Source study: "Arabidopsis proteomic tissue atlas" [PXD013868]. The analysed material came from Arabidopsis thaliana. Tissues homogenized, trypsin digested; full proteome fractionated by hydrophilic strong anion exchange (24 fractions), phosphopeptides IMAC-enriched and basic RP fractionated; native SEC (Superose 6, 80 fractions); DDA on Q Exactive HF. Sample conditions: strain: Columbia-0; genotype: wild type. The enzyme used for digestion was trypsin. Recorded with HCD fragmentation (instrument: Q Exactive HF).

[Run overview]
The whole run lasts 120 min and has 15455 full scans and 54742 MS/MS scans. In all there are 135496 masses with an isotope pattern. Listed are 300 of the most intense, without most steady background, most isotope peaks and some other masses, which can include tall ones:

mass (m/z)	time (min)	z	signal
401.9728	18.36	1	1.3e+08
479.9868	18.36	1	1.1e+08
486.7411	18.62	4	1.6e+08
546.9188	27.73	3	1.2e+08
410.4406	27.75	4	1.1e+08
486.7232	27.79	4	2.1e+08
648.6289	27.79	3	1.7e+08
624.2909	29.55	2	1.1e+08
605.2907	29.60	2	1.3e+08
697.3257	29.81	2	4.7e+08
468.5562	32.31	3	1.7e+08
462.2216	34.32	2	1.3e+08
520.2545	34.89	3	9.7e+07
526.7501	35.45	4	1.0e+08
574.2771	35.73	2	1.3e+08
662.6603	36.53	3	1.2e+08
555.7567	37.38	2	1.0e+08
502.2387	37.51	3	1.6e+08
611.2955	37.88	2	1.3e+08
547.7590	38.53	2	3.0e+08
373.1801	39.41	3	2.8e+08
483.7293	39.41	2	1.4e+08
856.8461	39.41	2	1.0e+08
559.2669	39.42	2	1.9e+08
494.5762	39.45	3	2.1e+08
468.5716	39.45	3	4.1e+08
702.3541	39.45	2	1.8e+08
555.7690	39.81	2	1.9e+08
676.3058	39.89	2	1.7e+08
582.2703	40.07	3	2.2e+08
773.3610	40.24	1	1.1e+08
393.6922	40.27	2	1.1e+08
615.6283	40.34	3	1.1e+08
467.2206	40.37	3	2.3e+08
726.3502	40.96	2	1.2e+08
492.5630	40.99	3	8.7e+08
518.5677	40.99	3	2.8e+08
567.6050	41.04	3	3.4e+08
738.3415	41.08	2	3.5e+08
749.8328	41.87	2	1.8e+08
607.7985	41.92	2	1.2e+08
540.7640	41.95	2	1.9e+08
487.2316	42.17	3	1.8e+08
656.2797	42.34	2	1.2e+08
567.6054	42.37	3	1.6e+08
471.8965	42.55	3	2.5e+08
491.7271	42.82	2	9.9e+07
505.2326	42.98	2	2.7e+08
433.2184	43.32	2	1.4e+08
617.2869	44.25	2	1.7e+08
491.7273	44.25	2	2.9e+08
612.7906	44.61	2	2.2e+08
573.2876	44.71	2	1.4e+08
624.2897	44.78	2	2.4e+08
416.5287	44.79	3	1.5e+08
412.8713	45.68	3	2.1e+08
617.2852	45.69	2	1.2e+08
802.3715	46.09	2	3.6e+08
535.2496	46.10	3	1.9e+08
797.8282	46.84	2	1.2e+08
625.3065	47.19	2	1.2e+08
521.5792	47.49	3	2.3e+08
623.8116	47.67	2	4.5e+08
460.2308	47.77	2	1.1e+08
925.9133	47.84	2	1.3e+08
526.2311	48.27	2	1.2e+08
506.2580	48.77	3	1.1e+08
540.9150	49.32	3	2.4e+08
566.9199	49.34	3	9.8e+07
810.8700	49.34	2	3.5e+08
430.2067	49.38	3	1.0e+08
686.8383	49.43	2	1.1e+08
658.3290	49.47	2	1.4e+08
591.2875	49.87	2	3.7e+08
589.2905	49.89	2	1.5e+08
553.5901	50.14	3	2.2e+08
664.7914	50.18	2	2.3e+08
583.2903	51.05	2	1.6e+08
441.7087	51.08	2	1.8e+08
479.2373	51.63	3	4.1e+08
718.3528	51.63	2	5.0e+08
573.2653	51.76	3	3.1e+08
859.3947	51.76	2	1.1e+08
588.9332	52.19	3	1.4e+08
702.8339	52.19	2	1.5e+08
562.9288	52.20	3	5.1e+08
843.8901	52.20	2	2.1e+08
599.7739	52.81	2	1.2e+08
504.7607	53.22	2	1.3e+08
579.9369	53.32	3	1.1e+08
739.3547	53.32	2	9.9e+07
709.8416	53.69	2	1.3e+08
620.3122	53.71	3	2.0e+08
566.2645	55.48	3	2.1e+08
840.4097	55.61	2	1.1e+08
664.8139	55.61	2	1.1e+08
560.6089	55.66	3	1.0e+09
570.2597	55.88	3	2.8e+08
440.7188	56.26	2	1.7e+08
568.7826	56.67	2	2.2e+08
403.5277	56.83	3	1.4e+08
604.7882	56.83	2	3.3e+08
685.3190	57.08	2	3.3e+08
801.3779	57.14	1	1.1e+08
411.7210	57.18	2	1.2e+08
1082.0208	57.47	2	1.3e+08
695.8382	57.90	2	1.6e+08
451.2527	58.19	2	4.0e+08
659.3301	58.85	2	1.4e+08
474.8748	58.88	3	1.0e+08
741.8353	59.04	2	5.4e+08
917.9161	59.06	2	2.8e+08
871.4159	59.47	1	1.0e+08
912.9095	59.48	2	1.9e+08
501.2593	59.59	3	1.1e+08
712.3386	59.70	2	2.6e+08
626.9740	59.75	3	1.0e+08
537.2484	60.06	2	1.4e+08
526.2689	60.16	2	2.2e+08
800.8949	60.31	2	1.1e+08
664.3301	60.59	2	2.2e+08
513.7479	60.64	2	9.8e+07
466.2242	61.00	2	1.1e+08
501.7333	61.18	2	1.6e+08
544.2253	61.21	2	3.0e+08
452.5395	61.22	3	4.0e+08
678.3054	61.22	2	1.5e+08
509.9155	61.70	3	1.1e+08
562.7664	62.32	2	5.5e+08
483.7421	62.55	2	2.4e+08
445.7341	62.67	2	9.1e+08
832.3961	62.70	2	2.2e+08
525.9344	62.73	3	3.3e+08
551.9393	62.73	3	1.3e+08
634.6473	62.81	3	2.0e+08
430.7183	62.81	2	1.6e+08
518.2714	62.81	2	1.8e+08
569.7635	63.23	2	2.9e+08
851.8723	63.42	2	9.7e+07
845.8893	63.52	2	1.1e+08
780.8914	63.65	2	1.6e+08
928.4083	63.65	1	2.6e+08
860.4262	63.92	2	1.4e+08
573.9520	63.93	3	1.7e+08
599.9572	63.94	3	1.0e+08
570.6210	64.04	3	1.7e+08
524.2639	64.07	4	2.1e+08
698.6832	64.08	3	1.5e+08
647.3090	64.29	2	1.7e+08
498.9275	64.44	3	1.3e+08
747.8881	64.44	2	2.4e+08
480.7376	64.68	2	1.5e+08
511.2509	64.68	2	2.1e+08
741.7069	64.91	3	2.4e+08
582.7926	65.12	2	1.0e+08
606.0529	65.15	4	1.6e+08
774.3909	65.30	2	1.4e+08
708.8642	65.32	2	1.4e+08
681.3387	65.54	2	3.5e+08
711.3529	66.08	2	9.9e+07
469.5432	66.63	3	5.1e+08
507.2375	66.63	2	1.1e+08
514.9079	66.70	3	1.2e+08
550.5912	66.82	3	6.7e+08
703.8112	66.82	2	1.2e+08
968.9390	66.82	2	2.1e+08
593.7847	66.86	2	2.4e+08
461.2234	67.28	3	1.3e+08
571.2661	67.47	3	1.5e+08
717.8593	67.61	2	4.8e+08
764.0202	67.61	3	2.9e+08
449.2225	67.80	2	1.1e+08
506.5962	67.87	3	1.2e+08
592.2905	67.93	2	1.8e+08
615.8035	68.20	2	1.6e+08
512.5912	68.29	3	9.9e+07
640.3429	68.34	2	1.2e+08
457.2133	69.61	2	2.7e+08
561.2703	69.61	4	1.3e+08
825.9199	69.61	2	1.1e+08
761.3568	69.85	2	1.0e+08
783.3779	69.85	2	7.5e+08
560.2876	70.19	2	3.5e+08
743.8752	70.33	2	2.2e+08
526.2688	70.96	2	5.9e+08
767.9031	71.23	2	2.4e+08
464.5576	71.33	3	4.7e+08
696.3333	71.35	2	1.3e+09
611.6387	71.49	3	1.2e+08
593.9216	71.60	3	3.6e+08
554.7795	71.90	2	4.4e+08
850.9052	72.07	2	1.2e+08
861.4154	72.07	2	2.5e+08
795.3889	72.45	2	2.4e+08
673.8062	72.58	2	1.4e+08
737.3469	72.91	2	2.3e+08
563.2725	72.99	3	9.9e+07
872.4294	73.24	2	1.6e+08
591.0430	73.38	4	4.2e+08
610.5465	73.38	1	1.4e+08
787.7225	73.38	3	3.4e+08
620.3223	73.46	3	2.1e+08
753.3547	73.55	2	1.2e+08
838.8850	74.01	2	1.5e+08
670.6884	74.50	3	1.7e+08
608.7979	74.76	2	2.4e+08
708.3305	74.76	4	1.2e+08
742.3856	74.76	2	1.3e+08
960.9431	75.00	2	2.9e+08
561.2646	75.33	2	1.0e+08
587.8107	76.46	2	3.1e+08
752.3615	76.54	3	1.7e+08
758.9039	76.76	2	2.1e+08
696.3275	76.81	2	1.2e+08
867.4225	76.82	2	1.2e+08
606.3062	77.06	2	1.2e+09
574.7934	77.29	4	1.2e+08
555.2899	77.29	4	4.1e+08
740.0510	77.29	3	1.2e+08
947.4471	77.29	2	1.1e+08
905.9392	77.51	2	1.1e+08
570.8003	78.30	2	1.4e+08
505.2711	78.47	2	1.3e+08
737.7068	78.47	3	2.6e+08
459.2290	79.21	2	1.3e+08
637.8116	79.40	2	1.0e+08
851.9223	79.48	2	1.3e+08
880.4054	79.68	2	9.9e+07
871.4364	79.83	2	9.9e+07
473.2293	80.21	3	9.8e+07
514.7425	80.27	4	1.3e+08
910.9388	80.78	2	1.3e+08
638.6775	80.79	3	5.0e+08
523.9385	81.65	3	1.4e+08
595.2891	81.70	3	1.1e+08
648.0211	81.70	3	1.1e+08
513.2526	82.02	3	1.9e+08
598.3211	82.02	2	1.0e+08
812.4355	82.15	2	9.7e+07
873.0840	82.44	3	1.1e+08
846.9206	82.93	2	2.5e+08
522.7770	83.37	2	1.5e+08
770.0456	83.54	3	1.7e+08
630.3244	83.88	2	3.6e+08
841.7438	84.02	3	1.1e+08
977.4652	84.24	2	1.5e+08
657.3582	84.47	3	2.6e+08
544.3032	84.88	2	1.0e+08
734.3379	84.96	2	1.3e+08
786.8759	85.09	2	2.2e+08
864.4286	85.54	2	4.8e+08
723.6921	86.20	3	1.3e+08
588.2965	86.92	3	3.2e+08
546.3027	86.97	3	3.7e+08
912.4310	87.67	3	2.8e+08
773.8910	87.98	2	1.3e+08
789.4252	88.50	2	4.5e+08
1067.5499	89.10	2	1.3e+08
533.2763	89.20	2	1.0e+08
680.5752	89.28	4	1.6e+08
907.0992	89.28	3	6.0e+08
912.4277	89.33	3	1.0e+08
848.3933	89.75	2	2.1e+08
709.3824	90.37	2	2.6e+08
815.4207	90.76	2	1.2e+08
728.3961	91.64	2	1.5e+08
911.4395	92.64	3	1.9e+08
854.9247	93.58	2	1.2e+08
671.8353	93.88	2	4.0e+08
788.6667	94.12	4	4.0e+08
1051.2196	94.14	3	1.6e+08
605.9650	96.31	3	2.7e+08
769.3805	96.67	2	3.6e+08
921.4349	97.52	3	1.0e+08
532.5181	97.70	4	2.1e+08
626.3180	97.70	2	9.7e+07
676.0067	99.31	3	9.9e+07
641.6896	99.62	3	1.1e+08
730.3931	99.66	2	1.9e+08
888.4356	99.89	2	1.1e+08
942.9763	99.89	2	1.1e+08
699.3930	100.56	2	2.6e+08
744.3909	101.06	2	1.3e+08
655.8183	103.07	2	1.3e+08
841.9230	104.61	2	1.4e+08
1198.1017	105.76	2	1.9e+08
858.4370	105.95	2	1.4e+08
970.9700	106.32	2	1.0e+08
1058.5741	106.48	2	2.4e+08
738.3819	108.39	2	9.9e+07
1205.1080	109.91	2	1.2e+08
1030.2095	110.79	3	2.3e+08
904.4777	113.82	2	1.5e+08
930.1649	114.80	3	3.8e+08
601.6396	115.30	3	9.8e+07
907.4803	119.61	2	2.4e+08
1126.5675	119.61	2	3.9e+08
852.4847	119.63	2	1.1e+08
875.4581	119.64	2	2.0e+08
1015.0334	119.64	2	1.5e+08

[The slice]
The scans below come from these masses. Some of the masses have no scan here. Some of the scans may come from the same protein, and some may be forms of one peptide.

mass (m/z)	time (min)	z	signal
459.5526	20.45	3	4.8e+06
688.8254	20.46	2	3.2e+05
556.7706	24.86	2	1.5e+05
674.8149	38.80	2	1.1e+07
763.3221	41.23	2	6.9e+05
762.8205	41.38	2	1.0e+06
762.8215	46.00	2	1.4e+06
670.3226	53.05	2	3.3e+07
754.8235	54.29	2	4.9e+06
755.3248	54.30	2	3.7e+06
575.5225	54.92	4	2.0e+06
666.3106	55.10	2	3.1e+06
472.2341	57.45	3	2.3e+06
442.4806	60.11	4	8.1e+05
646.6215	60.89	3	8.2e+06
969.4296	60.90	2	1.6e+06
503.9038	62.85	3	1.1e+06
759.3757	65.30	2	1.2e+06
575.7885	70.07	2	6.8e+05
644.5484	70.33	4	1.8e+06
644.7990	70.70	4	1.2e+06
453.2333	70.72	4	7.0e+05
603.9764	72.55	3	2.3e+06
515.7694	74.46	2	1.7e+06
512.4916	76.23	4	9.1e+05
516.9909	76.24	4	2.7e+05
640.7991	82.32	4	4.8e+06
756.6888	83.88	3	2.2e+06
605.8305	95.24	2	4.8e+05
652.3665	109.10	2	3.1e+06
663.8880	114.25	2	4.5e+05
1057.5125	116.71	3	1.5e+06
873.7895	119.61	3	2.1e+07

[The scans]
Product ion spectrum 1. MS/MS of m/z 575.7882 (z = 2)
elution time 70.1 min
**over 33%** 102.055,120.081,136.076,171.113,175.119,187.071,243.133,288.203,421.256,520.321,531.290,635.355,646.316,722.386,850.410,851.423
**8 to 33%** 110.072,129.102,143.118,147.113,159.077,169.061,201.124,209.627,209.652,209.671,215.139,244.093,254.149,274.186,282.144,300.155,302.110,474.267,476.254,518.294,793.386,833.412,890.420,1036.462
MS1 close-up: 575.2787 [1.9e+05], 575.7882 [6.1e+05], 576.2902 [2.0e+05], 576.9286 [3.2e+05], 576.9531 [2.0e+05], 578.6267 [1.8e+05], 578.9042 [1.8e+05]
Peaks accounted for: a(1) 102.055 | F immonium 120.081 | int GL-CO 143.118 | a(2) 159.077 | b(2)-H2O 169.061 | int GL 171.113 | y(1) 175.119 | b(2) 187.071 | int LE-CO 215.139 | int LE 243.133 | y(2) 274.186 | b(3)-H2O 282.144 | b(3) 300.155 | y(3) 421.256 | y(4) 520.321 | y(5) 635.355 | y(6) 722.386 | y(7)-H2O 833.412 | y(7) 851.423
First choice: EGLESDVFVR
Confidence in the match: secure
Other possibilities: none found

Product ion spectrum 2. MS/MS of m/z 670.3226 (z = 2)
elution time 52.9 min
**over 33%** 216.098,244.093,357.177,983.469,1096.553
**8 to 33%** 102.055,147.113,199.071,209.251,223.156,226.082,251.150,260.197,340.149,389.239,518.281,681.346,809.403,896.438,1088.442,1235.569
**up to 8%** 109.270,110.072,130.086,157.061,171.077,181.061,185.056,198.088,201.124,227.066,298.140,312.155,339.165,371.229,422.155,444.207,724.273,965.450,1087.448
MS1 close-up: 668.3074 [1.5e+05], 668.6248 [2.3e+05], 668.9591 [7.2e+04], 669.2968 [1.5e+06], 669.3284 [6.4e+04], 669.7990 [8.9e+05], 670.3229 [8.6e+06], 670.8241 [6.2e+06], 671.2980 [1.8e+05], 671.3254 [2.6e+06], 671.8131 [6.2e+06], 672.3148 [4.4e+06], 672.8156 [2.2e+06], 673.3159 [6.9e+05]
Peaks accounted for: E immonium 102.055 | y(1)-NH3 130.086 | y(1) 147.113 | int LS 201.124 | a(2) 216.098 | b(2)-H2O 226.082 | b(2)-NH3 227.066 | b(2) 244.093 | y(2) 260.197 | b(3)-H2O 339.165 | b(3)-NH3 340.149 | b(3) 357.177 | y(3)-H2O 371.229 | y(3) 389.239 | int YEE 422.155 | b(4) 444.207 | y(4) 518.281 | y(5) 681.346 | y(6) 809.403 | y(7) 896.438 | y(8)-H2O 965.450 | y(8) 983.469 | y(9) 1096.553
First choice: NELSSQYEEIK
Confidence in the match: secure
Other possibilities: none found

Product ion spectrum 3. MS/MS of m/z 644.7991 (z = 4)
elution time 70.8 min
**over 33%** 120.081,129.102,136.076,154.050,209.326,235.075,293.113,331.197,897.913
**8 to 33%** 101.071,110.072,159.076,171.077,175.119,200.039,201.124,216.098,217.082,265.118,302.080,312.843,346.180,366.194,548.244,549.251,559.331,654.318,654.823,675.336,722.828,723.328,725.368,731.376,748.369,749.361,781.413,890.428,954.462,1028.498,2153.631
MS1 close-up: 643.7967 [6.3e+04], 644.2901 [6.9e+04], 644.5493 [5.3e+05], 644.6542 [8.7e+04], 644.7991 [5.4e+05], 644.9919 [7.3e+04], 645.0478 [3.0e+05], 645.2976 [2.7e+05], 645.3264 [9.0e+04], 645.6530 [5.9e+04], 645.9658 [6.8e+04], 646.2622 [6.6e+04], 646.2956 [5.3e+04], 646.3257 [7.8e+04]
Peaks accounted for: Q immonium 101.071 | F immonium 120.081 | b(2)-CH4SO 171.077 | y(1) 175.119 | b(2) 235.075 | y(6)²⁺ 366.194 | y(4) 559.331 | y(11)²⁺ 654.318 | y(11)²⁺ isotope 654.823 | y(6) 731.376 | y(16)²⁺ 897.913 | y(17)²⁺ 954.462
First choice: SM[Oxidation]ASQFLGDESVFAKDDGDEVRR via the M+1 peak
Confidence in the match: probable
Other possibilities: none found

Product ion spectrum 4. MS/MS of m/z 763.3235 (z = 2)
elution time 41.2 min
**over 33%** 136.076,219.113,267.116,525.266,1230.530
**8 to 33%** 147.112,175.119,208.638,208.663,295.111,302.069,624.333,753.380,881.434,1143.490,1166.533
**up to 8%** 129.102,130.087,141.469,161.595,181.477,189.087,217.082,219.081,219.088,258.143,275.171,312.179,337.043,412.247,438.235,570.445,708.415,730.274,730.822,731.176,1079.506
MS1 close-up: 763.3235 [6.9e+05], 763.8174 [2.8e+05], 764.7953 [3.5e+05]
Peaks accounted for: y(1)-H2O 129.102 | y(1)-NH3 130.087 | Y immonium 136.076 | y(1) 147.112 | int MS 219.081 | y(2)-NH3 258.143 | a(2) 267.116 | y(2) 275.171 | b(2) 295.111 | y(3) 438.235 | y(4) 525.266 | y(5) 624.333 | parent-CH4SO²⁺ 730.822 | y(6) 753.380 | y(8) 881.434 | y(10) 1143.490 | y(11)-CH4SO 1166.533 | y(11) 1230.530
First choice: YMSDM[Oxidation]GAEVSYQK via the M+1 peak
Confidence in the match: secure
Other possibilities: none found

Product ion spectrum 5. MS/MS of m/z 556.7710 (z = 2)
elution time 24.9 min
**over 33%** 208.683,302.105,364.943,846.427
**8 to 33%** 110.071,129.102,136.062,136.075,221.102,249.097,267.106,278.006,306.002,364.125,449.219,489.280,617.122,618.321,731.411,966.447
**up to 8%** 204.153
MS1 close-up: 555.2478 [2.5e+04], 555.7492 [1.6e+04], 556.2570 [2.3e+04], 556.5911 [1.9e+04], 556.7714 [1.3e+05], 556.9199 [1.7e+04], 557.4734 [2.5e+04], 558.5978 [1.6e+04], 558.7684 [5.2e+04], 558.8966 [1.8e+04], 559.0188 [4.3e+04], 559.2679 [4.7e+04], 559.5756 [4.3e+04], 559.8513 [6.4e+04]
Peaks accounted for: H immonium 110.071 | b(2)-H2O 249.097 | b(2) 267.106 | b(3)-H2O 364.125 | y(4) 489.280 | y(5) 618.321 | y(6) 731.411 | y(7) 846.427 | y(8)-NH3 966.447
First choice: EHDLEVQSR
Confidence in the match: secure
Other possibilities: none found

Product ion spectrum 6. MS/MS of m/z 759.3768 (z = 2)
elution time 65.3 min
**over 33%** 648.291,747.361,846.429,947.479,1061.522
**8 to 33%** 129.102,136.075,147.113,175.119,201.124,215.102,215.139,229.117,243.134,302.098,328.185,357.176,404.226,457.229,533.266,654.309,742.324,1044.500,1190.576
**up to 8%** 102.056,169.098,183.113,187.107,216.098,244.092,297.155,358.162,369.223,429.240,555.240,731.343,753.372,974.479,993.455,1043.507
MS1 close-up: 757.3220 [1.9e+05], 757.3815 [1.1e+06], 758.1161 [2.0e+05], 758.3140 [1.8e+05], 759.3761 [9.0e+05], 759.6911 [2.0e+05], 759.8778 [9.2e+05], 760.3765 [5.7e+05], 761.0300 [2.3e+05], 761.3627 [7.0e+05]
Peaks accounted for: E immonium 102.056 | y(1) 175.119 | int TV-H2O 183.113 | a(2) 187.107 | int TV 201.124 | b(2) 215.102 | int LE-CO 215.139 | int NT 216.098 | int DL 229.117 | int LE 243.134 | int EN 244.092 | b(3) 328.185 | int LEN 357.176 | int DLE 358.162 | y(3) 404.226 | b(4) 457.229 | y(4) 533.266 | y(5) 648.291 | b(6)-H2O 654.309 | y(6) 747.361 | b(7)-H2O 753.372 | y(7) 846.429 | y(8) 947.479 | y(9)-H2O 1043.507 | y(9)-NH3 1044.500 | y(9) 1061.522 | y(10) 1190.576
First choice: VDLENTVVDETQR
Confidence in the match: secure
Other possibilities: none found

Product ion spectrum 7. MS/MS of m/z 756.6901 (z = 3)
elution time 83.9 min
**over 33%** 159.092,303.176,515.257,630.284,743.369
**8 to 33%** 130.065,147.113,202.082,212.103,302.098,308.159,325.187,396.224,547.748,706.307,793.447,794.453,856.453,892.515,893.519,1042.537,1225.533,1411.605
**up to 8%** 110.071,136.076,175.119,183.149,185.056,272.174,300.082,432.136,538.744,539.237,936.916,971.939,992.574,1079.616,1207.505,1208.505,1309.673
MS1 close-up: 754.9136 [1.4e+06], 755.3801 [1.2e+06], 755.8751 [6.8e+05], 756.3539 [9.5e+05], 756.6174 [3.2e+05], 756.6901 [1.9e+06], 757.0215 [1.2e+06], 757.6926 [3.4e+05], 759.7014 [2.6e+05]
Peaks accounted for: H immonium 110.071 | W immonium 159.092 | y(1) 175.119 | b(2) 212.103 | y(2) 303.176 | b(3)-NH3 308.159 | b(3) 325.187 | b(4) 396.224 | y(4) 515.257 | b(11)-H2O²⁺ 538.744 | b(11)-NH3²⁺ 539.237 | b(11)²⁺ 547.748 | y(5) 630.284 | b(13)²⁺ 706.307 | y(6) 743.369 | y(7) 856.453 | y(17)²⁺ 971.939 | y(8) 1042.537 | b(12)-NH3 1208.505 | b(12) 1225.533 | b(13) 1411.605
First choice: NPLASGNHTDSMWLIDPDQR via the M+1 peak
Confidence in the match: secure
Other possibilities: none found

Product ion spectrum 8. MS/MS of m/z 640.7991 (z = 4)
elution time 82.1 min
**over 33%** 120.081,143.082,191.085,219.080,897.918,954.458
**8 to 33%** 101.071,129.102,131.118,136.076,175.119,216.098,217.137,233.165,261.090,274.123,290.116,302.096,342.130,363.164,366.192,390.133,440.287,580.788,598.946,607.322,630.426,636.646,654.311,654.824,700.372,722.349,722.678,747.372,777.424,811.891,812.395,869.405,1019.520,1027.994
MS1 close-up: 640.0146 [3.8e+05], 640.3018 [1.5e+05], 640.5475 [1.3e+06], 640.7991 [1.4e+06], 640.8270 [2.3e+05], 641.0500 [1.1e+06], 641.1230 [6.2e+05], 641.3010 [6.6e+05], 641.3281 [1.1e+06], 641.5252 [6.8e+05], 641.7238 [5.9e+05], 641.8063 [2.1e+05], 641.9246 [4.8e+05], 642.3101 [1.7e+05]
Peaks accounted for: Q immonium 101.071 | F immonium 120.081 | y(1) 175.119 | a(2) 191.085 | int SQ 216.098 | b(2) 219.080 | b(3) 290.116 | int GDE 302.096 | int SQF 363.164 | y(6)²⁺ 366.192 | y(10)²⁺ 580.788 | y(16)³⁺ 598.946 | y(17)³⁺ 636.646 | y(13)²⁺ 747.372 | y(14)²⁺ 811.891 | y(14)²⁺ isotope 812.395 | y(15)²⁺ 869.405 | y(16)²⁺ 897.918 | y(17)²⁺ 954.458 | y(18)²⁺ 1027.994
First choice: SMASQFLGDESVFAKDDGDEVRR via the M+1 peak
Confidence in the match: secure
Other possibilities: none found

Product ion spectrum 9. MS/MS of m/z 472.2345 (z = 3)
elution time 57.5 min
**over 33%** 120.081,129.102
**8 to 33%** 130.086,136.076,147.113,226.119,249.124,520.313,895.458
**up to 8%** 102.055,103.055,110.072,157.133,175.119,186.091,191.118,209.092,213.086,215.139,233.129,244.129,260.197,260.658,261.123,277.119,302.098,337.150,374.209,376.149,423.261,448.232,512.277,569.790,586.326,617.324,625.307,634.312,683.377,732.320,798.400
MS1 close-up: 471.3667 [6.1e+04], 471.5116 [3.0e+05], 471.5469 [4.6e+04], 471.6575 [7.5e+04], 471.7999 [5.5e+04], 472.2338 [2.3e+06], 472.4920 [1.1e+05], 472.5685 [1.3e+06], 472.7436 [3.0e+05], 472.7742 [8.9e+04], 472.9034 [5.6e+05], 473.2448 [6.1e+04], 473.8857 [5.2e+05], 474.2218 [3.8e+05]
Peaks accounted for: E immonium 102.055 | F immonium 120.081 | y(1)-H2O 129.102 | y(1)-NH3 130.086 | Y immonium 136.076 | y(1) 147.113 | int PD 213.086 | int YP-CO 233.129 | int DK 244.129 | a(2) 249.124 | y(2) 260.197 | y(4)²⁺ 260.658 | int YP 261.123 | b(2) 277.119 | int PYL 374.209 | int PDY 376.149 | y(3) 423.261 | y(7)²⁺ 448.232 | y(8)²⁺ 512.277 | y(4) 520.313 | y(9)²⁺ 569.790 | y(10)-H2O²⁺ 625.307 | y(10)²⁺ 634.312 | y(5) 683.377 | b(6) 732.320 | y(6) 798.400 | y(7) 895.458
First choice: FEDKPDYPYLK
Confidence in the match: secure
Other possibilities: none found

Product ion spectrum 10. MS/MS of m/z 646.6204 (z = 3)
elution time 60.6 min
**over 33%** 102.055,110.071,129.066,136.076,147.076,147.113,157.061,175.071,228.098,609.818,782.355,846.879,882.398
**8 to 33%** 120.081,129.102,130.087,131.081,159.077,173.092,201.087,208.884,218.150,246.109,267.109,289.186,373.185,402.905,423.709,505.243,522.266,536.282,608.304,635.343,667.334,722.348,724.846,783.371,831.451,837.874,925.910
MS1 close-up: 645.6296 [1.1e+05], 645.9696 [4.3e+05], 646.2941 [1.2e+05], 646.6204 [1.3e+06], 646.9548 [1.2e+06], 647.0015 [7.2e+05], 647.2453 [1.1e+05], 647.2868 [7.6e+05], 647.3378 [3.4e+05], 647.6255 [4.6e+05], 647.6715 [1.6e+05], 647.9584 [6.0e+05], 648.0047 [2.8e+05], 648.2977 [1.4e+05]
Peaks accounted for: E immonium 102.055 | F immonium 120.081 | y(1)-H2O 129.102 | y(1)-NH3 130.087 | int SA-CO 131.081 | Y immonium 136.076 | a(2) 147.076 | y(1) 147.113 | b(2)-H2O 157.061 | int SA 159.077 | int AE-CO 173.092 | b(2) 175.071 | int AE 201.087 | y(2) 218.150 | b(3)-H2O 228.098 | b(3) 246.109 | y(3) 289.186 | y(9)²⁺ 536.282 | y(10)²⁺ 609.818 | y(6) 667.334 | y(12)²⁺ 724.846 | y(13)²⁺ 782.355 | y(14)-H2O²⁺ 837.874 | y(14)²⁺ 846.879 | y(15)²⁺ 882.398 | y(16)²⁺ 925.910
First choice: SSAEDDDFRFTSYQAAK
Confidence in the match: secure
Other possibilities: none found

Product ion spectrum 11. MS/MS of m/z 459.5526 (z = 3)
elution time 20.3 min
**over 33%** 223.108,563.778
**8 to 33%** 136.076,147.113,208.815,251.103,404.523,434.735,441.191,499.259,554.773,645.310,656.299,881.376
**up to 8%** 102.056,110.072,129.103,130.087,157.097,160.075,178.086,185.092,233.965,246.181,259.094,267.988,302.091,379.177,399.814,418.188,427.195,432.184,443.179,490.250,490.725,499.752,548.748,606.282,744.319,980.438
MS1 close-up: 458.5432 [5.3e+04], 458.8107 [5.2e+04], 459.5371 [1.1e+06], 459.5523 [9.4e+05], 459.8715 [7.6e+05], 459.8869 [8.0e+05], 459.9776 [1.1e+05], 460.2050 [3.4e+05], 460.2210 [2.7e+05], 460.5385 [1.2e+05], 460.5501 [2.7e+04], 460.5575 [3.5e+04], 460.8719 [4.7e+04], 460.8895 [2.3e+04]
Peaks accounted for: E immonium 102.056 | H immonium 110.072 | y(1)-H2O 129.103 | y(1)-NH3 130.087 | Y immonium 136.076 | y(1) 147.113 | a(2) 223.108 | y(2) 246.181 | b(2) 251.103 | int EE 259.094 | y(7)²⁺ 434.735 | y(8)-H2O²⁺ 490.250 | y(8)²⁺ 499.259 | y(9)-H2O²⁺ 554.773 | y(9)²⁺ 563.778 | y(10)²⁺ 645.310
First choice: SYEEAREEHVK
Confidence in the match: secure
Other possibilities: none found

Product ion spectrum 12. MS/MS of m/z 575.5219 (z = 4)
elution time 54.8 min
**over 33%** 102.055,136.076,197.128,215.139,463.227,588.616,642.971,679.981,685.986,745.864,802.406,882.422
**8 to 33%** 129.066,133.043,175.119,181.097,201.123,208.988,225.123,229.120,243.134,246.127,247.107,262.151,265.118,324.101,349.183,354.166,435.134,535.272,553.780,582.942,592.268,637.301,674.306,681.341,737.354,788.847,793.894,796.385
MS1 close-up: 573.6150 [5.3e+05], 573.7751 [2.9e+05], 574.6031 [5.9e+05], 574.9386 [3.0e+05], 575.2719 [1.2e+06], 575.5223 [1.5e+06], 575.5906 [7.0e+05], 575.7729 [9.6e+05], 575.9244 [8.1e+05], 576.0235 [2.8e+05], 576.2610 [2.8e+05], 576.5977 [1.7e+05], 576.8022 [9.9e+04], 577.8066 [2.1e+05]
Peaks accounted for: a(1) 102.055 | C(cam) immonium 133.043 | Y immonium 136.076 | y(1) 175.119 | a(2) 215.139 | b(2)-H2O 225.123 | b(2) 243.134 | y(2) 262.151 | int YC[Carbamidomethyl] 324.101 | y(3) 349.183 | b(3)-H2O 354.166 | y(4) 463.227 | y(13)³⁺ 535.272 | y(14)³⁺ 588.616 | y(5) 592.268 | y(15)³⁺ 642.971 | y(11)²⁺ 681.341 | y(16)³⁺ 685.986 | y(12)-NH3²⁺ 737.354 | y(12)²⁺ 745.864 | b(12)-NH3²⁺ 788.847 | y(13)-NH3²⁺ 793.894 | y(13)²⁺ 802.406 | y(14)²⁺ 882.422
First choice: ELEYC[Carbamidomethyl]IENKREELENSSR via the M+1 peak
Confidence in the match: secure
Other possibilities: none found

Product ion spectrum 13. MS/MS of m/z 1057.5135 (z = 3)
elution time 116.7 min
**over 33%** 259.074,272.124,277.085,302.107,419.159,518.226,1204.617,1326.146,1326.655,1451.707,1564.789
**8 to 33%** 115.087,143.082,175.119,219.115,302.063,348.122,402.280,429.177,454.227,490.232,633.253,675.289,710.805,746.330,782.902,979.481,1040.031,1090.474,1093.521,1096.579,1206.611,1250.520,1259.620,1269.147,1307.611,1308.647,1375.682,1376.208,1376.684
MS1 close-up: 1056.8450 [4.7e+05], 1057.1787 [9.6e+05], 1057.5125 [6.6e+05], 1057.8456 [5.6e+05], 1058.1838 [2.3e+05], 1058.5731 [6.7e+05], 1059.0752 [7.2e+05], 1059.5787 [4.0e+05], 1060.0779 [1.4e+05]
Peaks accounted for: a(2) 115.087 | b(2) 143.082 | y(1) 175.119 | int EM[Oxidation]-H2O 259.074 | b(3) 272.124 | int EM[Oxidation] 277.085 | int AEM[Oxidation] 348.122 | y(3) 402.280 | b(4) 419.159 | b(5)-CH4SO 454.227 | a(5) 490.232 | b(5) 518.226 | b(6) 633.253 | y(14)²⁺ 782.902 | y(8) 979.481 | y(19)²⁺ 1040.031 | b(10) 1090.474 | y(9) 1093.521 | y(20)²⁺ 1096.579 | y(10) 1206.611 | y(23)-H2O²⁺ 1259.620 | y(24)²⁺ 1326.146 | y(24)²⁺ isotope 1326.655 | y(25)²⁺ 1375.682 | y(12)-H2O 1376.684 | y(13) 1451.707 | y(14) 1564.789
First choice: AAEM[Oxidation]VDENTIC[Carbamidomethyl]VAAILGSTLNGEFEDVKR via the M+2 peak
Confidence in the match: secure
Other possibilities: none found

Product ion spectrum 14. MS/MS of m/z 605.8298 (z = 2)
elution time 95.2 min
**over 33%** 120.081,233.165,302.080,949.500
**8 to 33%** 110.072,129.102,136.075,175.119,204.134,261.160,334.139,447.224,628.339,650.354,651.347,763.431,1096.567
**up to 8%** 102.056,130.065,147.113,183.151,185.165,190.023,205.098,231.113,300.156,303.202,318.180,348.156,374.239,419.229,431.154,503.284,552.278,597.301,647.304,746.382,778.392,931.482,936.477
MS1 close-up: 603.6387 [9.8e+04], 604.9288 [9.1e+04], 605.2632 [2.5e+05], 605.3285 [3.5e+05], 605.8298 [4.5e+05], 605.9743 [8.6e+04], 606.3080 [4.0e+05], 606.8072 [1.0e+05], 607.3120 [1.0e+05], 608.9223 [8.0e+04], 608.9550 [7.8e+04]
Peaks accounted for: E immonium 102.056 | F immonium 120.081 | y(1)-H2O 129.102 | y(1) 147.113 | y(2) 204.134 | int FG 205.098 | a(2) 233.165 | b(2) 261.160 | int GEI 300.156 | y(3) 303.202 | b(3) 318.180 | int FGE 334.139 | int FEA 348.156 | y(4) 374.239 | a(4) 419.229 | b(4) 447.224 | y(5) 503.284 | y(6) 650.354 | y(7) 763.431 | y(9)-H2O 931.482 | y(9) 949.500 | y(10) 1096.567
First choice: IFGEIFEAVGK via the M+1 peak
Confidence in the match: secure
Other possibilities: none found

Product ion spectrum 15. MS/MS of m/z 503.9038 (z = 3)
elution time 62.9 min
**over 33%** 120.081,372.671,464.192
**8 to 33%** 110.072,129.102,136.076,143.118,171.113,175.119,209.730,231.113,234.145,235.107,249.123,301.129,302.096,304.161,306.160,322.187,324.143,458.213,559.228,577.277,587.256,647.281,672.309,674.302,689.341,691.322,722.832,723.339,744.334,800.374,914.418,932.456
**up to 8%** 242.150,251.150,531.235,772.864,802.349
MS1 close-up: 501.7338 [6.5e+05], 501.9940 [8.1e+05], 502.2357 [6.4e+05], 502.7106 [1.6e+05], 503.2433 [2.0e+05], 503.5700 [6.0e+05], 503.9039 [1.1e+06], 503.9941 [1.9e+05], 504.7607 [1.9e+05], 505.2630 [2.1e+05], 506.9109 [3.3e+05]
Peaks accounted for: H immonium 110.072 | F immonium 120.081 | Y immonium 136.076 | y(1) 175.119 | int LQ 242.150 | a(2) 249.123 | int HL 251.150 | int YH 301.129 | y(2) 304.161 | y(7)-NH3²⁺ 458.213 | y(3) 464.192 | b(4)-H2O 559.228 | y(4) 577.277 | b(5)-H2O 672.309 | y(5)-NH3 674.302 | y(5) 691.322 | b(6)-H2O 800.374 | y(6)-NH3 802.349 | b(7)-H2O 914.418 | y(7) 932.456
First choice: EFYHLQNLC[Carbamidomethyl]ER via the M+1 peak
Confidence in the match: secure
Other possibilities: none found

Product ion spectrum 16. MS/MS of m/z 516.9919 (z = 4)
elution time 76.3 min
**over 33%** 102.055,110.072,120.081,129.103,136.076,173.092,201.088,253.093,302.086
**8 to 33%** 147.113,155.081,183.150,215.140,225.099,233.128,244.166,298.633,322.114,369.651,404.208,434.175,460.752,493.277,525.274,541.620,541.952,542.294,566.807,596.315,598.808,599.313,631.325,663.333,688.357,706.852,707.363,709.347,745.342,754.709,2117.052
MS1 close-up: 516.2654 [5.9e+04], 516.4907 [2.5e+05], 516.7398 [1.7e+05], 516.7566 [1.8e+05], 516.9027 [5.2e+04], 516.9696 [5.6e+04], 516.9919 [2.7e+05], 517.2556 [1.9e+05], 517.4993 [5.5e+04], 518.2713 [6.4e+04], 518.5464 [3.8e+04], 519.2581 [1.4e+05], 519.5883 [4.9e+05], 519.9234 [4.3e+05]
Peaks accounted for: E immonium 102.055 | H immonium 110.072 | F immonium 120.081 | a(2) 225.099 | b(2) 253.093 | b(3)-H2O 322.114 | b(6)²⁺ 369.651 | y(6)²⁺ 404.208 | b(7)²⁺ 434.175 | y(7)²⁺ 460.752 | y(8)-CH4SO²⁺ 493.277 | y(8)²⁺ 525.274 | y(9)-CH4SO²⁺ 566.807 | y(9)²⁺ 598.808 | y(9)²⁺ isotope 599.313 | y(10)²⁺ 663.333
First choice: DHSFHNEFEISEM[Oxidation]LRR via the M+2 peak
Confidence in the match: probable
Other possibilities: none found

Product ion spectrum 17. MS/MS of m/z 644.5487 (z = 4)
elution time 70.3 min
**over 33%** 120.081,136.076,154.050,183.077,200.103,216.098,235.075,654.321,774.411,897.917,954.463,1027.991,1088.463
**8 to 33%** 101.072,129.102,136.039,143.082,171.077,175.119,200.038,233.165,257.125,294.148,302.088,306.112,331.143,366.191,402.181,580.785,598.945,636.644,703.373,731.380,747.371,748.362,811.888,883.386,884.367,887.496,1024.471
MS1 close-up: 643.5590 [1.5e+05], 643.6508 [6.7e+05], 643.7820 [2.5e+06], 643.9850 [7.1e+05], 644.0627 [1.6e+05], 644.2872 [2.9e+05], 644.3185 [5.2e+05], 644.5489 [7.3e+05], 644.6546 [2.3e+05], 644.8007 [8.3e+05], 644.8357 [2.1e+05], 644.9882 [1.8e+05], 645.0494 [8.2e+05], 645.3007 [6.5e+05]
Peaks accounted for: Q immonium 101.072 | F immonium 120.081 | b(2)-CH4SO 171.077 | y(1) 175.119 | int SQ 216.098 | b(2) 235.075 | b(3) 306.112 | y(6)²⁺ 366.191 | y(10)²⁺ 580.785 | y(16)³⁺ 598.945 | y(17)³⁺ 636.644 | y(11)²⁺ 654.321 | y(6) 731.380 | y(13)²⁺ 747.371 | y(14)²⁺ 811.888 | y(16)²⁺ 897.917 | y(17)²⁺ 954.463 | y(18)²⁺ 1027.991
First choice: SM[Oxidation]ASQFLGDESVFAKDDGDEVRR
Confidence in the match: secure
Other possibilities: none found

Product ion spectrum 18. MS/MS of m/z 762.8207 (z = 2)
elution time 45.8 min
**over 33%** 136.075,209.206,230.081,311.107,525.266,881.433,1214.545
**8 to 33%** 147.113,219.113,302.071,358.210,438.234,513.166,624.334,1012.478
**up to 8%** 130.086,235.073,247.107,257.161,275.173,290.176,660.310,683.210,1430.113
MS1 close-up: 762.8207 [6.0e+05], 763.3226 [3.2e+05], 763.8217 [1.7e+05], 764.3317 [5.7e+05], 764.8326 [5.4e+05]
Peaks accounted for: y(1)-NH3 130.086 | Y immonium 136.075 | y(1) 147.113 | int M[Oxidation]S 235.073 | b(2)-CH4SO 247.107 | y(2)-H2O 257.161 | y(2) 275.173 | b(2) 311.107 | y(3) 438.234 | b(4) 513.166 | y(4) 525.266 | y(5) 624.334 | b(6)-H2O 683.210 | y(8) 881.433 | y(9) 1012.478 | y(11) 1214.545
First choice: YM[Oxidation]SDMGAEVSYQK
Confidence in the match: secure
Other possibilities: none found

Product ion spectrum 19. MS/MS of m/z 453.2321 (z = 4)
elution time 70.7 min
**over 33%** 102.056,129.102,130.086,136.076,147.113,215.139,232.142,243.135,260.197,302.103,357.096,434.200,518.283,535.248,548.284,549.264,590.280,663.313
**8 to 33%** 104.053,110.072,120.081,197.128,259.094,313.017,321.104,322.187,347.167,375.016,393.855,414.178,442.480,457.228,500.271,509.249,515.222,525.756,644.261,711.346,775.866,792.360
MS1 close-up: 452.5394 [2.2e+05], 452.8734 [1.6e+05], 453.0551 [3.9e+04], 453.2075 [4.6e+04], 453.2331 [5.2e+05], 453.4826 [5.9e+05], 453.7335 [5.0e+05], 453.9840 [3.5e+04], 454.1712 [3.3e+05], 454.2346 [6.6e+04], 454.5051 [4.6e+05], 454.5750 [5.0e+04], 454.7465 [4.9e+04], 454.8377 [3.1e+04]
Peaks accounted for: E immonium 102.056 | H immonium 110.072 | y(1)-H2O 129.102 | y(1)-NH3 130.086 | y(1) 147.113 | y(2) 260.197 | b(9)³⁺ 393.855 | b(7)²⁺ 457.228 | y(4)-H2O 500.271 | b(4) 515.222 | y(4) 518.283 | b(8)²⁺ 525.756 | b(9)²⁺ 590.280 | b(5) 644.261 | b(11)²⁺ 711.346 | b(12)²⁺ 775.866
First choice: [Carbamyl]-AERDEIRHEIEELK
Confidence in the match: favoured
Other possibilities: none found

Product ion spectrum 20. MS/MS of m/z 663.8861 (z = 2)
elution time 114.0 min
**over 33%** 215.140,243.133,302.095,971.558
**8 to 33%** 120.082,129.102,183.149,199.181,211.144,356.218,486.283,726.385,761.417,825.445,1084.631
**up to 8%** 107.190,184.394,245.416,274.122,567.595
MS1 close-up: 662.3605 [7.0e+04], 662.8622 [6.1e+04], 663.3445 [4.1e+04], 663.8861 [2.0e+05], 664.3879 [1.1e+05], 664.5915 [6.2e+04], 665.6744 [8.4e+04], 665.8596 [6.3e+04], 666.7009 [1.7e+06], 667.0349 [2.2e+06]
Peaks accounted for: y(1)-H2O 129.102 | int LP-CO 183.149 | int LP 211.144 | a(2) 215.140 | b(2) 243.133 | b(3) 356.218 | y(8)²⁺ 486.283 | int PLWTDI 726.385 | y(6) 761.417 | y(8) 971.558 | y(9) 1084.631
First choice: IELPLWTDIVK
Confidence in the match: favoured
Other possibilities: none found

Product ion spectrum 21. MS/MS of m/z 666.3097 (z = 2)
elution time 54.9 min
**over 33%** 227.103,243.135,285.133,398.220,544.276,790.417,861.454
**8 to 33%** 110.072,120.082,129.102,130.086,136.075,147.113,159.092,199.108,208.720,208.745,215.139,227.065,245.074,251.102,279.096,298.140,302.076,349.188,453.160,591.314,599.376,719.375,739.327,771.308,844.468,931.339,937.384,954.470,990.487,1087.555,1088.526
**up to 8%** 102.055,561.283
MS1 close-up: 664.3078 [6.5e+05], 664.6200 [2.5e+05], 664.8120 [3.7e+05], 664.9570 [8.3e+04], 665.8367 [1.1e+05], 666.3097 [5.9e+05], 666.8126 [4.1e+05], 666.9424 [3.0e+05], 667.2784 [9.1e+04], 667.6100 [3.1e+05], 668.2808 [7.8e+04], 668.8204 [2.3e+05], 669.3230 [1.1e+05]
Peaks accounted for: a(1) 102.055 | y(1)-H2O 129.102 | y(1)-NH3 130.086 | y(1) 147.113 | b(2)-H2O 227.065 | b(2) 245.074 | int PEA 298.140 | y(3) 349.188 | b(4)-H2O 453.160 | y(10)²⁺ 544.276 | y(5) 591.314 | y(6) 719.375 | y(7) 790.417 | y(8) 861.454 | y(9) 990.487 | y(10) 1087.555
First choice: EDPEAAQIEAMK
Confidence in the match: secure
Other possibilities: none found

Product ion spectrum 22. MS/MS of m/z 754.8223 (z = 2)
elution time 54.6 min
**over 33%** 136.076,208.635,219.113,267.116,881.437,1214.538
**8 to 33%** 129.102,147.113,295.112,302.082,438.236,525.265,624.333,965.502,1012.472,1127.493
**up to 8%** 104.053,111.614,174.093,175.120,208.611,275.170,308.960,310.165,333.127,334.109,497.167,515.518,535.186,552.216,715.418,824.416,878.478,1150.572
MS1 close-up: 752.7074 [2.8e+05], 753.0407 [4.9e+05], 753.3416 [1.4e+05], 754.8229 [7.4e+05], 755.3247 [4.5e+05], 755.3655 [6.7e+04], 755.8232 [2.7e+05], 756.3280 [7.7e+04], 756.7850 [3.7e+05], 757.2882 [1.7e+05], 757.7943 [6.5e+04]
Relative to scan 18, the neutral mass is about 16.00 Da lighter. Recurring here: that scan's y(1), y(2), y(3), y(4), y(5), y(8), y(9) and y(11). Moved by the same mass: that scan's b(2) to 295.112, b(4) to 497.167.
Peaks accounted for: M immonium 104.053 | y(1)-H2O 129.102 | Y immonium 136.076 | y(1) 147.113 | a(2) 267.116 | y(2) 275.170 | b(2) 295.112 | int MSD 334.109 | y(3) 438.236 | b(4) 497.167 | y(4) 525.265 | y(5) 624.333 | y(7) 824.416 | y(8) 881.437 | y(9) 1012.472 | y(10) 1127.493 | y(11) 1214.538
First choice: YMSDMGAEVSYQK
Confidence in the match: secure
Other possibilities: none found

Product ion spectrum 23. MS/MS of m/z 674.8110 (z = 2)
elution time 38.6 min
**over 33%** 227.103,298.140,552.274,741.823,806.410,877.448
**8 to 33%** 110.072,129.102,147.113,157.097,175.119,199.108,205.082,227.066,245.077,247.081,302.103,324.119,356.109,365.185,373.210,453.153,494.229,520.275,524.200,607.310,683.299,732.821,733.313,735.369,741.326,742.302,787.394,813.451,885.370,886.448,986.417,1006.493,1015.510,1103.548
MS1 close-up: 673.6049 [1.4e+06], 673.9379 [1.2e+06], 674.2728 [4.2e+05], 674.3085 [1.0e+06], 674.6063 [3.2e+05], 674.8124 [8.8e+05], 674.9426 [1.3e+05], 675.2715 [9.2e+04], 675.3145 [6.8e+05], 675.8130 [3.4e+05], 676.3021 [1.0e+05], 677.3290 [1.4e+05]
Peaks accounted for: y(1)-H2O 129.102 | y(1) 147.113 | int PE-CO 199.108 | b(2)-H2O 227.066 | int PE 227.103 | b(2) 245.077 | int PEA 298.140 | b(3)-H2O 324.119 | y(3) 365.185 | y(4) 494.229 | y(10)-CH4SO²⁺ 520.275 | b(5)-H2O 524.200 | y(10)²⁺ 552.274 | y(5) 607.310 | y(6) 735.369 | y(7) 806.410 | y(8)-CH4SO 813.451 | y(8) 877.448 | y(9) 1006.493 | y(10) 1103.548
First choice: EDPEAAQIEAM[Oxidation]K via the M+1 peak
Confidence in the match: secure
Other possibilities: none found

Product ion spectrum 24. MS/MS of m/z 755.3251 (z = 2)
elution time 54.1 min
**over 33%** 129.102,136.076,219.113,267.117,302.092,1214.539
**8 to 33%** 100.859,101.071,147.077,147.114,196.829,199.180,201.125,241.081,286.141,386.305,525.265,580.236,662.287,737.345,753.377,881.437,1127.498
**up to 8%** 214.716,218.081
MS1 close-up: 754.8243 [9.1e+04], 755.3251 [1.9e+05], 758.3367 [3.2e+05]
Peaks accounted for: Q immonium 101.071 | y(1)-H2O 129.102 | Y immonium 136.076 | y(1) 147.114 | a(2) 267.117 | y(4) 525.265 | y(6) 753.377 | y(8) 881.437 | y(10) 1127.498 | y(11) 1214.539
First choice: YMSDMGAEVSYQK via the M+1 peak
Confidence in the match: secure
Other possibilities: none found

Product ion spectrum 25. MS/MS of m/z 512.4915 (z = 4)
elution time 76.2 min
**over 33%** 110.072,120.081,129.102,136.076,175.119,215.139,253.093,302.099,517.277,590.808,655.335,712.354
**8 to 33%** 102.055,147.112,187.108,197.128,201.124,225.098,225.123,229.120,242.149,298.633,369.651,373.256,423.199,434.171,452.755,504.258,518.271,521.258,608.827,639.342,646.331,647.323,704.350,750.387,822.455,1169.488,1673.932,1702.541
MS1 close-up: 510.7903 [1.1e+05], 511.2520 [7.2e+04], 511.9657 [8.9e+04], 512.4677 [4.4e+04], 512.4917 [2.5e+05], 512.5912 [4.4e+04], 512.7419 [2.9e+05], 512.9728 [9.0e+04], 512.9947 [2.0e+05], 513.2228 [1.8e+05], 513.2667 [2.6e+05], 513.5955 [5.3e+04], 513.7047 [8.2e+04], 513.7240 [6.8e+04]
Peaks accounted for: E immonium 102.055 | H immonium 110.072 | F immonium 120.081 | y(1) 175.119 | int IS 201.124 | a(2) 225.098 | b(2) 253.093 | b(6)²⁺ 369.651 | b(7)²⁺ 434.171 | y(7)²⁺ 452.755 | y(8)²⁺ 517.277 | y(9)²⁺ 590.808 | y(10)-H2O²⁺ 646.331 | y(10)²⁺ 655.335 | y(11)²⁺ 712.354
First choice: DHSFHNEFEISEMLRR
Confidence in the match: probable
Other possibilities: none found

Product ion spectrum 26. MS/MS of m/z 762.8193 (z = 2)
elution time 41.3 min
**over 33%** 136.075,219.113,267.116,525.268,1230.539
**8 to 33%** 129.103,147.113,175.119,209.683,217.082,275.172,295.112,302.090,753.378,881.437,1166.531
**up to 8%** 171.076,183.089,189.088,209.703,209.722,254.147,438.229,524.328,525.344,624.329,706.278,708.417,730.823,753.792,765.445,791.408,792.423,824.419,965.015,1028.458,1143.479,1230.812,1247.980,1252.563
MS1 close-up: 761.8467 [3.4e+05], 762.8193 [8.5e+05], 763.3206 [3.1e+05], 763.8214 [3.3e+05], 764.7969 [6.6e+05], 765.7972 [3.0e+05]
The same precursor as scan 18, but 4 min earlier. A modification may sit on another residue here, which would move the fragments between the two sites. Shared peaks include that scan's y(1), y(2), y(3), y(4), y(5) and y(8).
Peaks accounted for: y(1)-H2O 129.103 | Y immonium 136.075 | y(1) 147.113 | a(2) 267.116 | y(2) 275.172 | b(2) 295.112 | y(3) 438.229 | y(4) 525.268 | y(5) 624.329 | parent-CH4SO²⁺ 730.823 | y(6) 753.378 | y(7) 824.419 | y(8) 881.437 | y(9) 1028.458 | y(11)-CH4SO 1166.531 | y(11) 1230.539
First choice: YMSDM[Oxidation]GAEVSYQK
Confidence in the match: secure
Other possibilities: none found

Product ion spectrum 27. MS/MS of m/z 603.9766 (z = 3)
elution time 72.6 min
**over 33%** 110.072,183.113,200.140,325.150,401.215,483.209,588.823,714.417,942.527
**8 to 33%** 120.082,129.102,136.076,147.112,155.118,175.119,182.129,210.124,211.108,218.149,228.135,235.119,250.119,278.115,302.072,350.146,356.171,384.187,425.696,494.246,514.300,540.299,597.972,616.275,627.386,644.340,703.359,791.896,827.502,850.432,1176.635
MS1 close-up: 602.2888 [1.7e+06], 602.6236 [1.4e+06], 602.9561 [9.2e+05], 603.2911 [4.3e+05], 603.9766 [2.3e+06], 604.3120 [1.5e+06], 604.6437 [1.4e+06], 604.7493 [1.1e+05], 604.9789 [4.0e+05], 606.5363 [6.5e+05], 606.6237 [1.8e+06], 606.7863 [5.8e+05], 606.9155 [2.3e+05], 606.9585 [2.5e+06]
Peaks accounted for: H immonium 110.072 | Y immonium 136.076 | y(1) 175.119 | a(2) 200.140 | b(2)-H2O 210.124 | b(2)-NH3 211.108 | b(2) 228.135 | int PH 235.119 | int NY-CO 250.119 | int NY 278.115 | b(3)-NH3 325.150 | int PHD 350.146 | y(3)-NH3 384.187 | y(3) 401.215 | b(7)-H2O²⁺ 425.696 | b(8)-H2O²⁺ 483.209 | y(4) 514.300 | y(9)²⁺ 540.299 | y(10)²⁺ 588.823 | parent-H2O³⁺ 597.972 | b(5)-H2O 616.275 | y(5) 627.386 | y(11)-H2O²⁺ 644.340 | y(6) 714.417 | y(13)²⁺ 791.896 | y(7) 827.502 | y(8) 942.527 | y(10) 1176.635
First choice: QVNYEPHDLSLIPER
Confidence in the match: secure
Other possibilities: none found

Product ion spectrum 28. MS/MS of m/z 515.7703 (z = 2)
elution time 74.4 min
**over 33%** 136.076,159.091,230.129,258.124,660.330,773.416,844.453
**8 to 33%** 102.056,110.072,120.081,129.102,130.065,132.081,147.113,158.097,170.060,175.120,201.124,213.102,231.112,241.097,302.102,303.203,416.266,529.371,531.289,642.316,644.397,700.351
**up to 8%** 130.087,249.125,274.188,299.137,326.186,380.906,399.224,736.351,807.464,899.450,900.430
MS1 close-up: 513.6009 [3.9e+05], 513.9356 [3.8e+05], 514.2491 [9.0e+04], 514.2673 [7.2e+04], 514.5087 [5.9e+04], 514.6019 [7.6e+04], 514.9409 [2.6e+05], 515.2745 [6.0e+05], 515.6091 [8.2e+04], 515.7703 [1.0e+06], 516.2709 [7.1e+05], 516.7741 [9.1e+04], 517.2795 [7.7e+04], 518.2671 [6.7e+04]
Peaks accounted for: E immonium 102.056 | W immonium 159.091 | y(1) 175.120 | a(2) 230.129 | b(2) 258.124 | y(3) 416.266 | y(4) 531.289 | y(5)-H2O 642.316 | y(5) 660.330 | y(6) 773.416 | y(7) 844.453
First choice: WALEDLQR
Confidence in the match: secure
Other possibilities: none found
Further peaks fit a co-eluting peptide: VKESEYYDILGVK (3+), giving y(1) 147.113 | y(3) 303.203 | y(5) 529.371 | y(6) 644.397 | b(6) 736.351 | y(7) 807.464

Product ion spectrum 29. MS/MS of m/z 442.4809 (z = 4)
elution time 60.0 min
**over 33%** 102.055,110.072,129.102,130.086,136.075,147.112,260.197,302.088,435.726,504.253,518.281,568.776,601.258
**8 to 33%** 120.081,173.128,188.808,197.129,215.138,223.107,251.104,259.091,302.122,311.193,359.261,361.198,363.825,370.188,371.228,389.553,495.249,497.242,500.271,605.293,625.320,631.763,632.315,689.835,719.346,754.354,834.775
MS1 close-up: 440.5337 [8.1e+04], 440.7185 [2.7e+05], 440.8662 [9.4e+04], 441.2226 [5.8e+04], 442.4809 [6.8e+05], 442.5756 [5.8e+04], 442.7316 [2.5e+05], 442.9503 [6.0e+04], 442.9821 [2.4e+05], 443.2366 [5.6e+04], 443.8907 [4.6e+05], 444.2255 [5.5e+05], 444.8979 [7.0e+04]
Peaks accounted for: E immonium 102.055 | H immonium 110.072 | y(1)-H2O 129.102 | y(1)-NH3 130.086 | y(1) 147.112 | int EE 259.091 | y(2) 260.197 | y(3)-H2O 371.228 | y(9)³⁺ 389.553 | b(7)²⁺ 435.726 | b(8)-H2O²⁺ 495.249 | y(4)-H2O 500.271 | b(8)²⁺ 504.253 | y(4) 518.281 | b(9)²⁺ 568.776 | b(5) 601.258 | b(10)²⁺ 625.320 | b(11)²⁺ 689.835 | b(12)²⁺ 754.354
First choice: AERDEIRHEIEELK
Confidence in the match: secure
Other possibilities: none found

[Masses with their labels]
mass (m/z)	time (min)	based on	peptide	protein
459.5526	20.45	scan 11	SYEEAREEHVK	NET2D
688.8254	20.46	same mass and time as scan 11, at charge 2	SYEEAREEHVK	NET2D
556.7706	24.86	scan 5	EHDLEVQSR	CRWN4
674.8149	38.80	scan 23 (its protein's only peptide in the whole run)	EDPEAAQIEAM[Oxidation]K via the M+1 peak	non-specific serine/threonine protein kinase (A0A5S9V0H0) (rests on one peptide)
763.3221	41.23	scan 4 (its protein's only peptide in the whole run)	YMSDM[Oxidation]GAEVSYQK via the M+1 peak	hypothetical protein (A0A7G2FAR3) (rests on one peptide)
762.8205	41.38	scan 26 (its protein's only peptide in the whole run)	YMSDM[Oxidation]GAEVSYQK	hypothetical protein (A0A7G2FAR3) (rests on one peptide)
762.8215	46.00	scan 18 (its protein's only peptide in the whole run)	YM[Oxidation]SDMGAEVSYQK	hypothetical protein (A0A7G2FAR3) (rests on one peptide)
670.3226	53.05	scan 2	NELSSQYEEIK	CRWN4
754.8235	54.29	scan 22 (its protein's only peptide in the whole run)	YMSDMGAEVSYQK	hypothetical protein (A0A7G2FAR3) (rests on one peptide)
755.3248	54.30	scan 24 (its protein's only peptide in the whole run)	YMSDMGAEVSYQK via the M+1 peak	hypothetical protein (A0A7G2FAR3) (rests on one peptide)
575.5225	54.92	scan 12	ELEYC[Carbamidomethyl]IENKREELENSSR via the M+1 peak	CRWN4
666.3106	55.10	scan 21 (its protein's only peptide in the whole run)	EDPEAAQIEAMK	non-specific serine/threonine protein kinase (A0A5S9V0H0) (rests on one peptide)
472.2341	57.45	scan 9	FEDKPDYPYLK	non-specific serine/threonine protein kinase (A0A7G2FDB0)
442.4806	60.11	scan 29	AERDEIRHEIEELK	CRWN4
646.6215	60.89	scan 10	SSAEDDDFRFTSYQAAK	NET2D
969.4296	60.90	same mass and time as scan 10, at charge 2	SSAEDDDFRFTSYQAAK	NET2D
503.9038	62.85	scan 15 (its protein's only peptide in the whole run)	EFYHLQNLC[Carbamidomethyl]ER via the M+1 peak	Ubiquitin carboxyl-terminal hydrolase-related protein (F4JCR3) (rests on one peptide)
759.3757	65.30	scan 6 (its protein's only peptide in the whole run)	VDLENTVVDETQR	PH domain-containing protein (A0A654EXQ1) (rests on one peptide)
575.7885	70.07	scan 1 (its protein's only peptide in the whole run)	EGLESDVFVR	PCMP-H44 (rests on one peptide)
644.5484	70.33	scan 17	SM[Oxidation]ASQFLGDESVFAKDDGDEVRR	NET2D
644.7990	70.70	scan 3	SM[Oxidation]ASQFLGDESVFAKDDGDEVRR via the M+1 peak	NET2D
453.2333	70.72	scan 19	[Carbamyl]-AERDEIRHEIEELK (uncertain)	CRWN4, if the peptide is right
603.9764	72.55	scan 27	QVNYEPHDLSLIPER	non-specific serine/threonine protein kinase (A0A7G2FDB0)
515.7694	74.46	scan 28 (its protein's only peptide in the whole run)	WALEDLQR	hypothetical protein (A0A654FMQ8) (rests on one peptide)
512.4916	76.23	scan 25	DHSFHNEFEISEMLRR	GAD2
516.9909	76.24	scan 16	DHSFHNEFEISEM[Oxidation]LRR via the M+2 peak	GAD2
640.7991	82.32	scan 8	SMASQFLGDESVFAKDDGDEVRR via the M+1 peak	NET2D
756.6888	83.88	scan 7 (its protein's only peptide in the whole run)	NPLASGNHTDSMWLIDPDQR via the M+1 peak	ATG9 (rests on one peptide)
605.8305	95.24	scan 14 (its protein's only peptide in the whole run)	IFGEIFEAVGK via the M+1 peak	hypothetical protein (A0A7G2FAR3) (rests on one peptide)
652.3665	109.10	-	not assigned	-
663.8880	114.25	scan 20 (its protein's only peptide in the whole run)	IELPLWTDIVK (uncertain)	RPS19B (or a close relative), if the peptide is right (rests on one peptide)
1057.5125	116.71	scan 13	AAEM[Oxidation]VDENTIC[Carbamidomethyl]VAAILGSTLNGEFEDVKR via the M+2 peak	GAD2
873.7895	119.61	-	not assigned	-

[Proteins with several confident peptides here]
- Scans 2, 5, 12 and 29: 4 peptides of Protein CROWDED NUCLEI 4 (CRWN4, Q9FLH0). These scans cover residues 88-98, 406-414, 627-644 and 726-739 of its 1010 residues. Scan 19 may belong here too.
- Scans 3, 8, 10, 11 and 17: 3 peptides of Protein NETWORKED 2D (NET2D, F4IJK1). These scans cover residues 269-279, 289-311 and 831-847 of its 947 residues.
- Scans 4, 14, 18, 22, 24 and 26: 2 peptides of hypothetical protein (AT9943_LOCUS19541, A0A7G2FAR3). These scans cover residues 114-126 and 332-342 of its 714 residues.
- Scans 9 and 27: 2 peptides of non-specific serine/threonine protein kinase (AT9943_LOCUS21169, A0A7G2FDB0). These scans cover residues 260-270 and 1080-1094 of its 1665 residues.
- Scans 13, 16 and 25: 2 peptides of Glutamate decarboxylase 2 (GAD2, Q42472). These scans cover residues 194-222 and 381-396 of its 494 residues.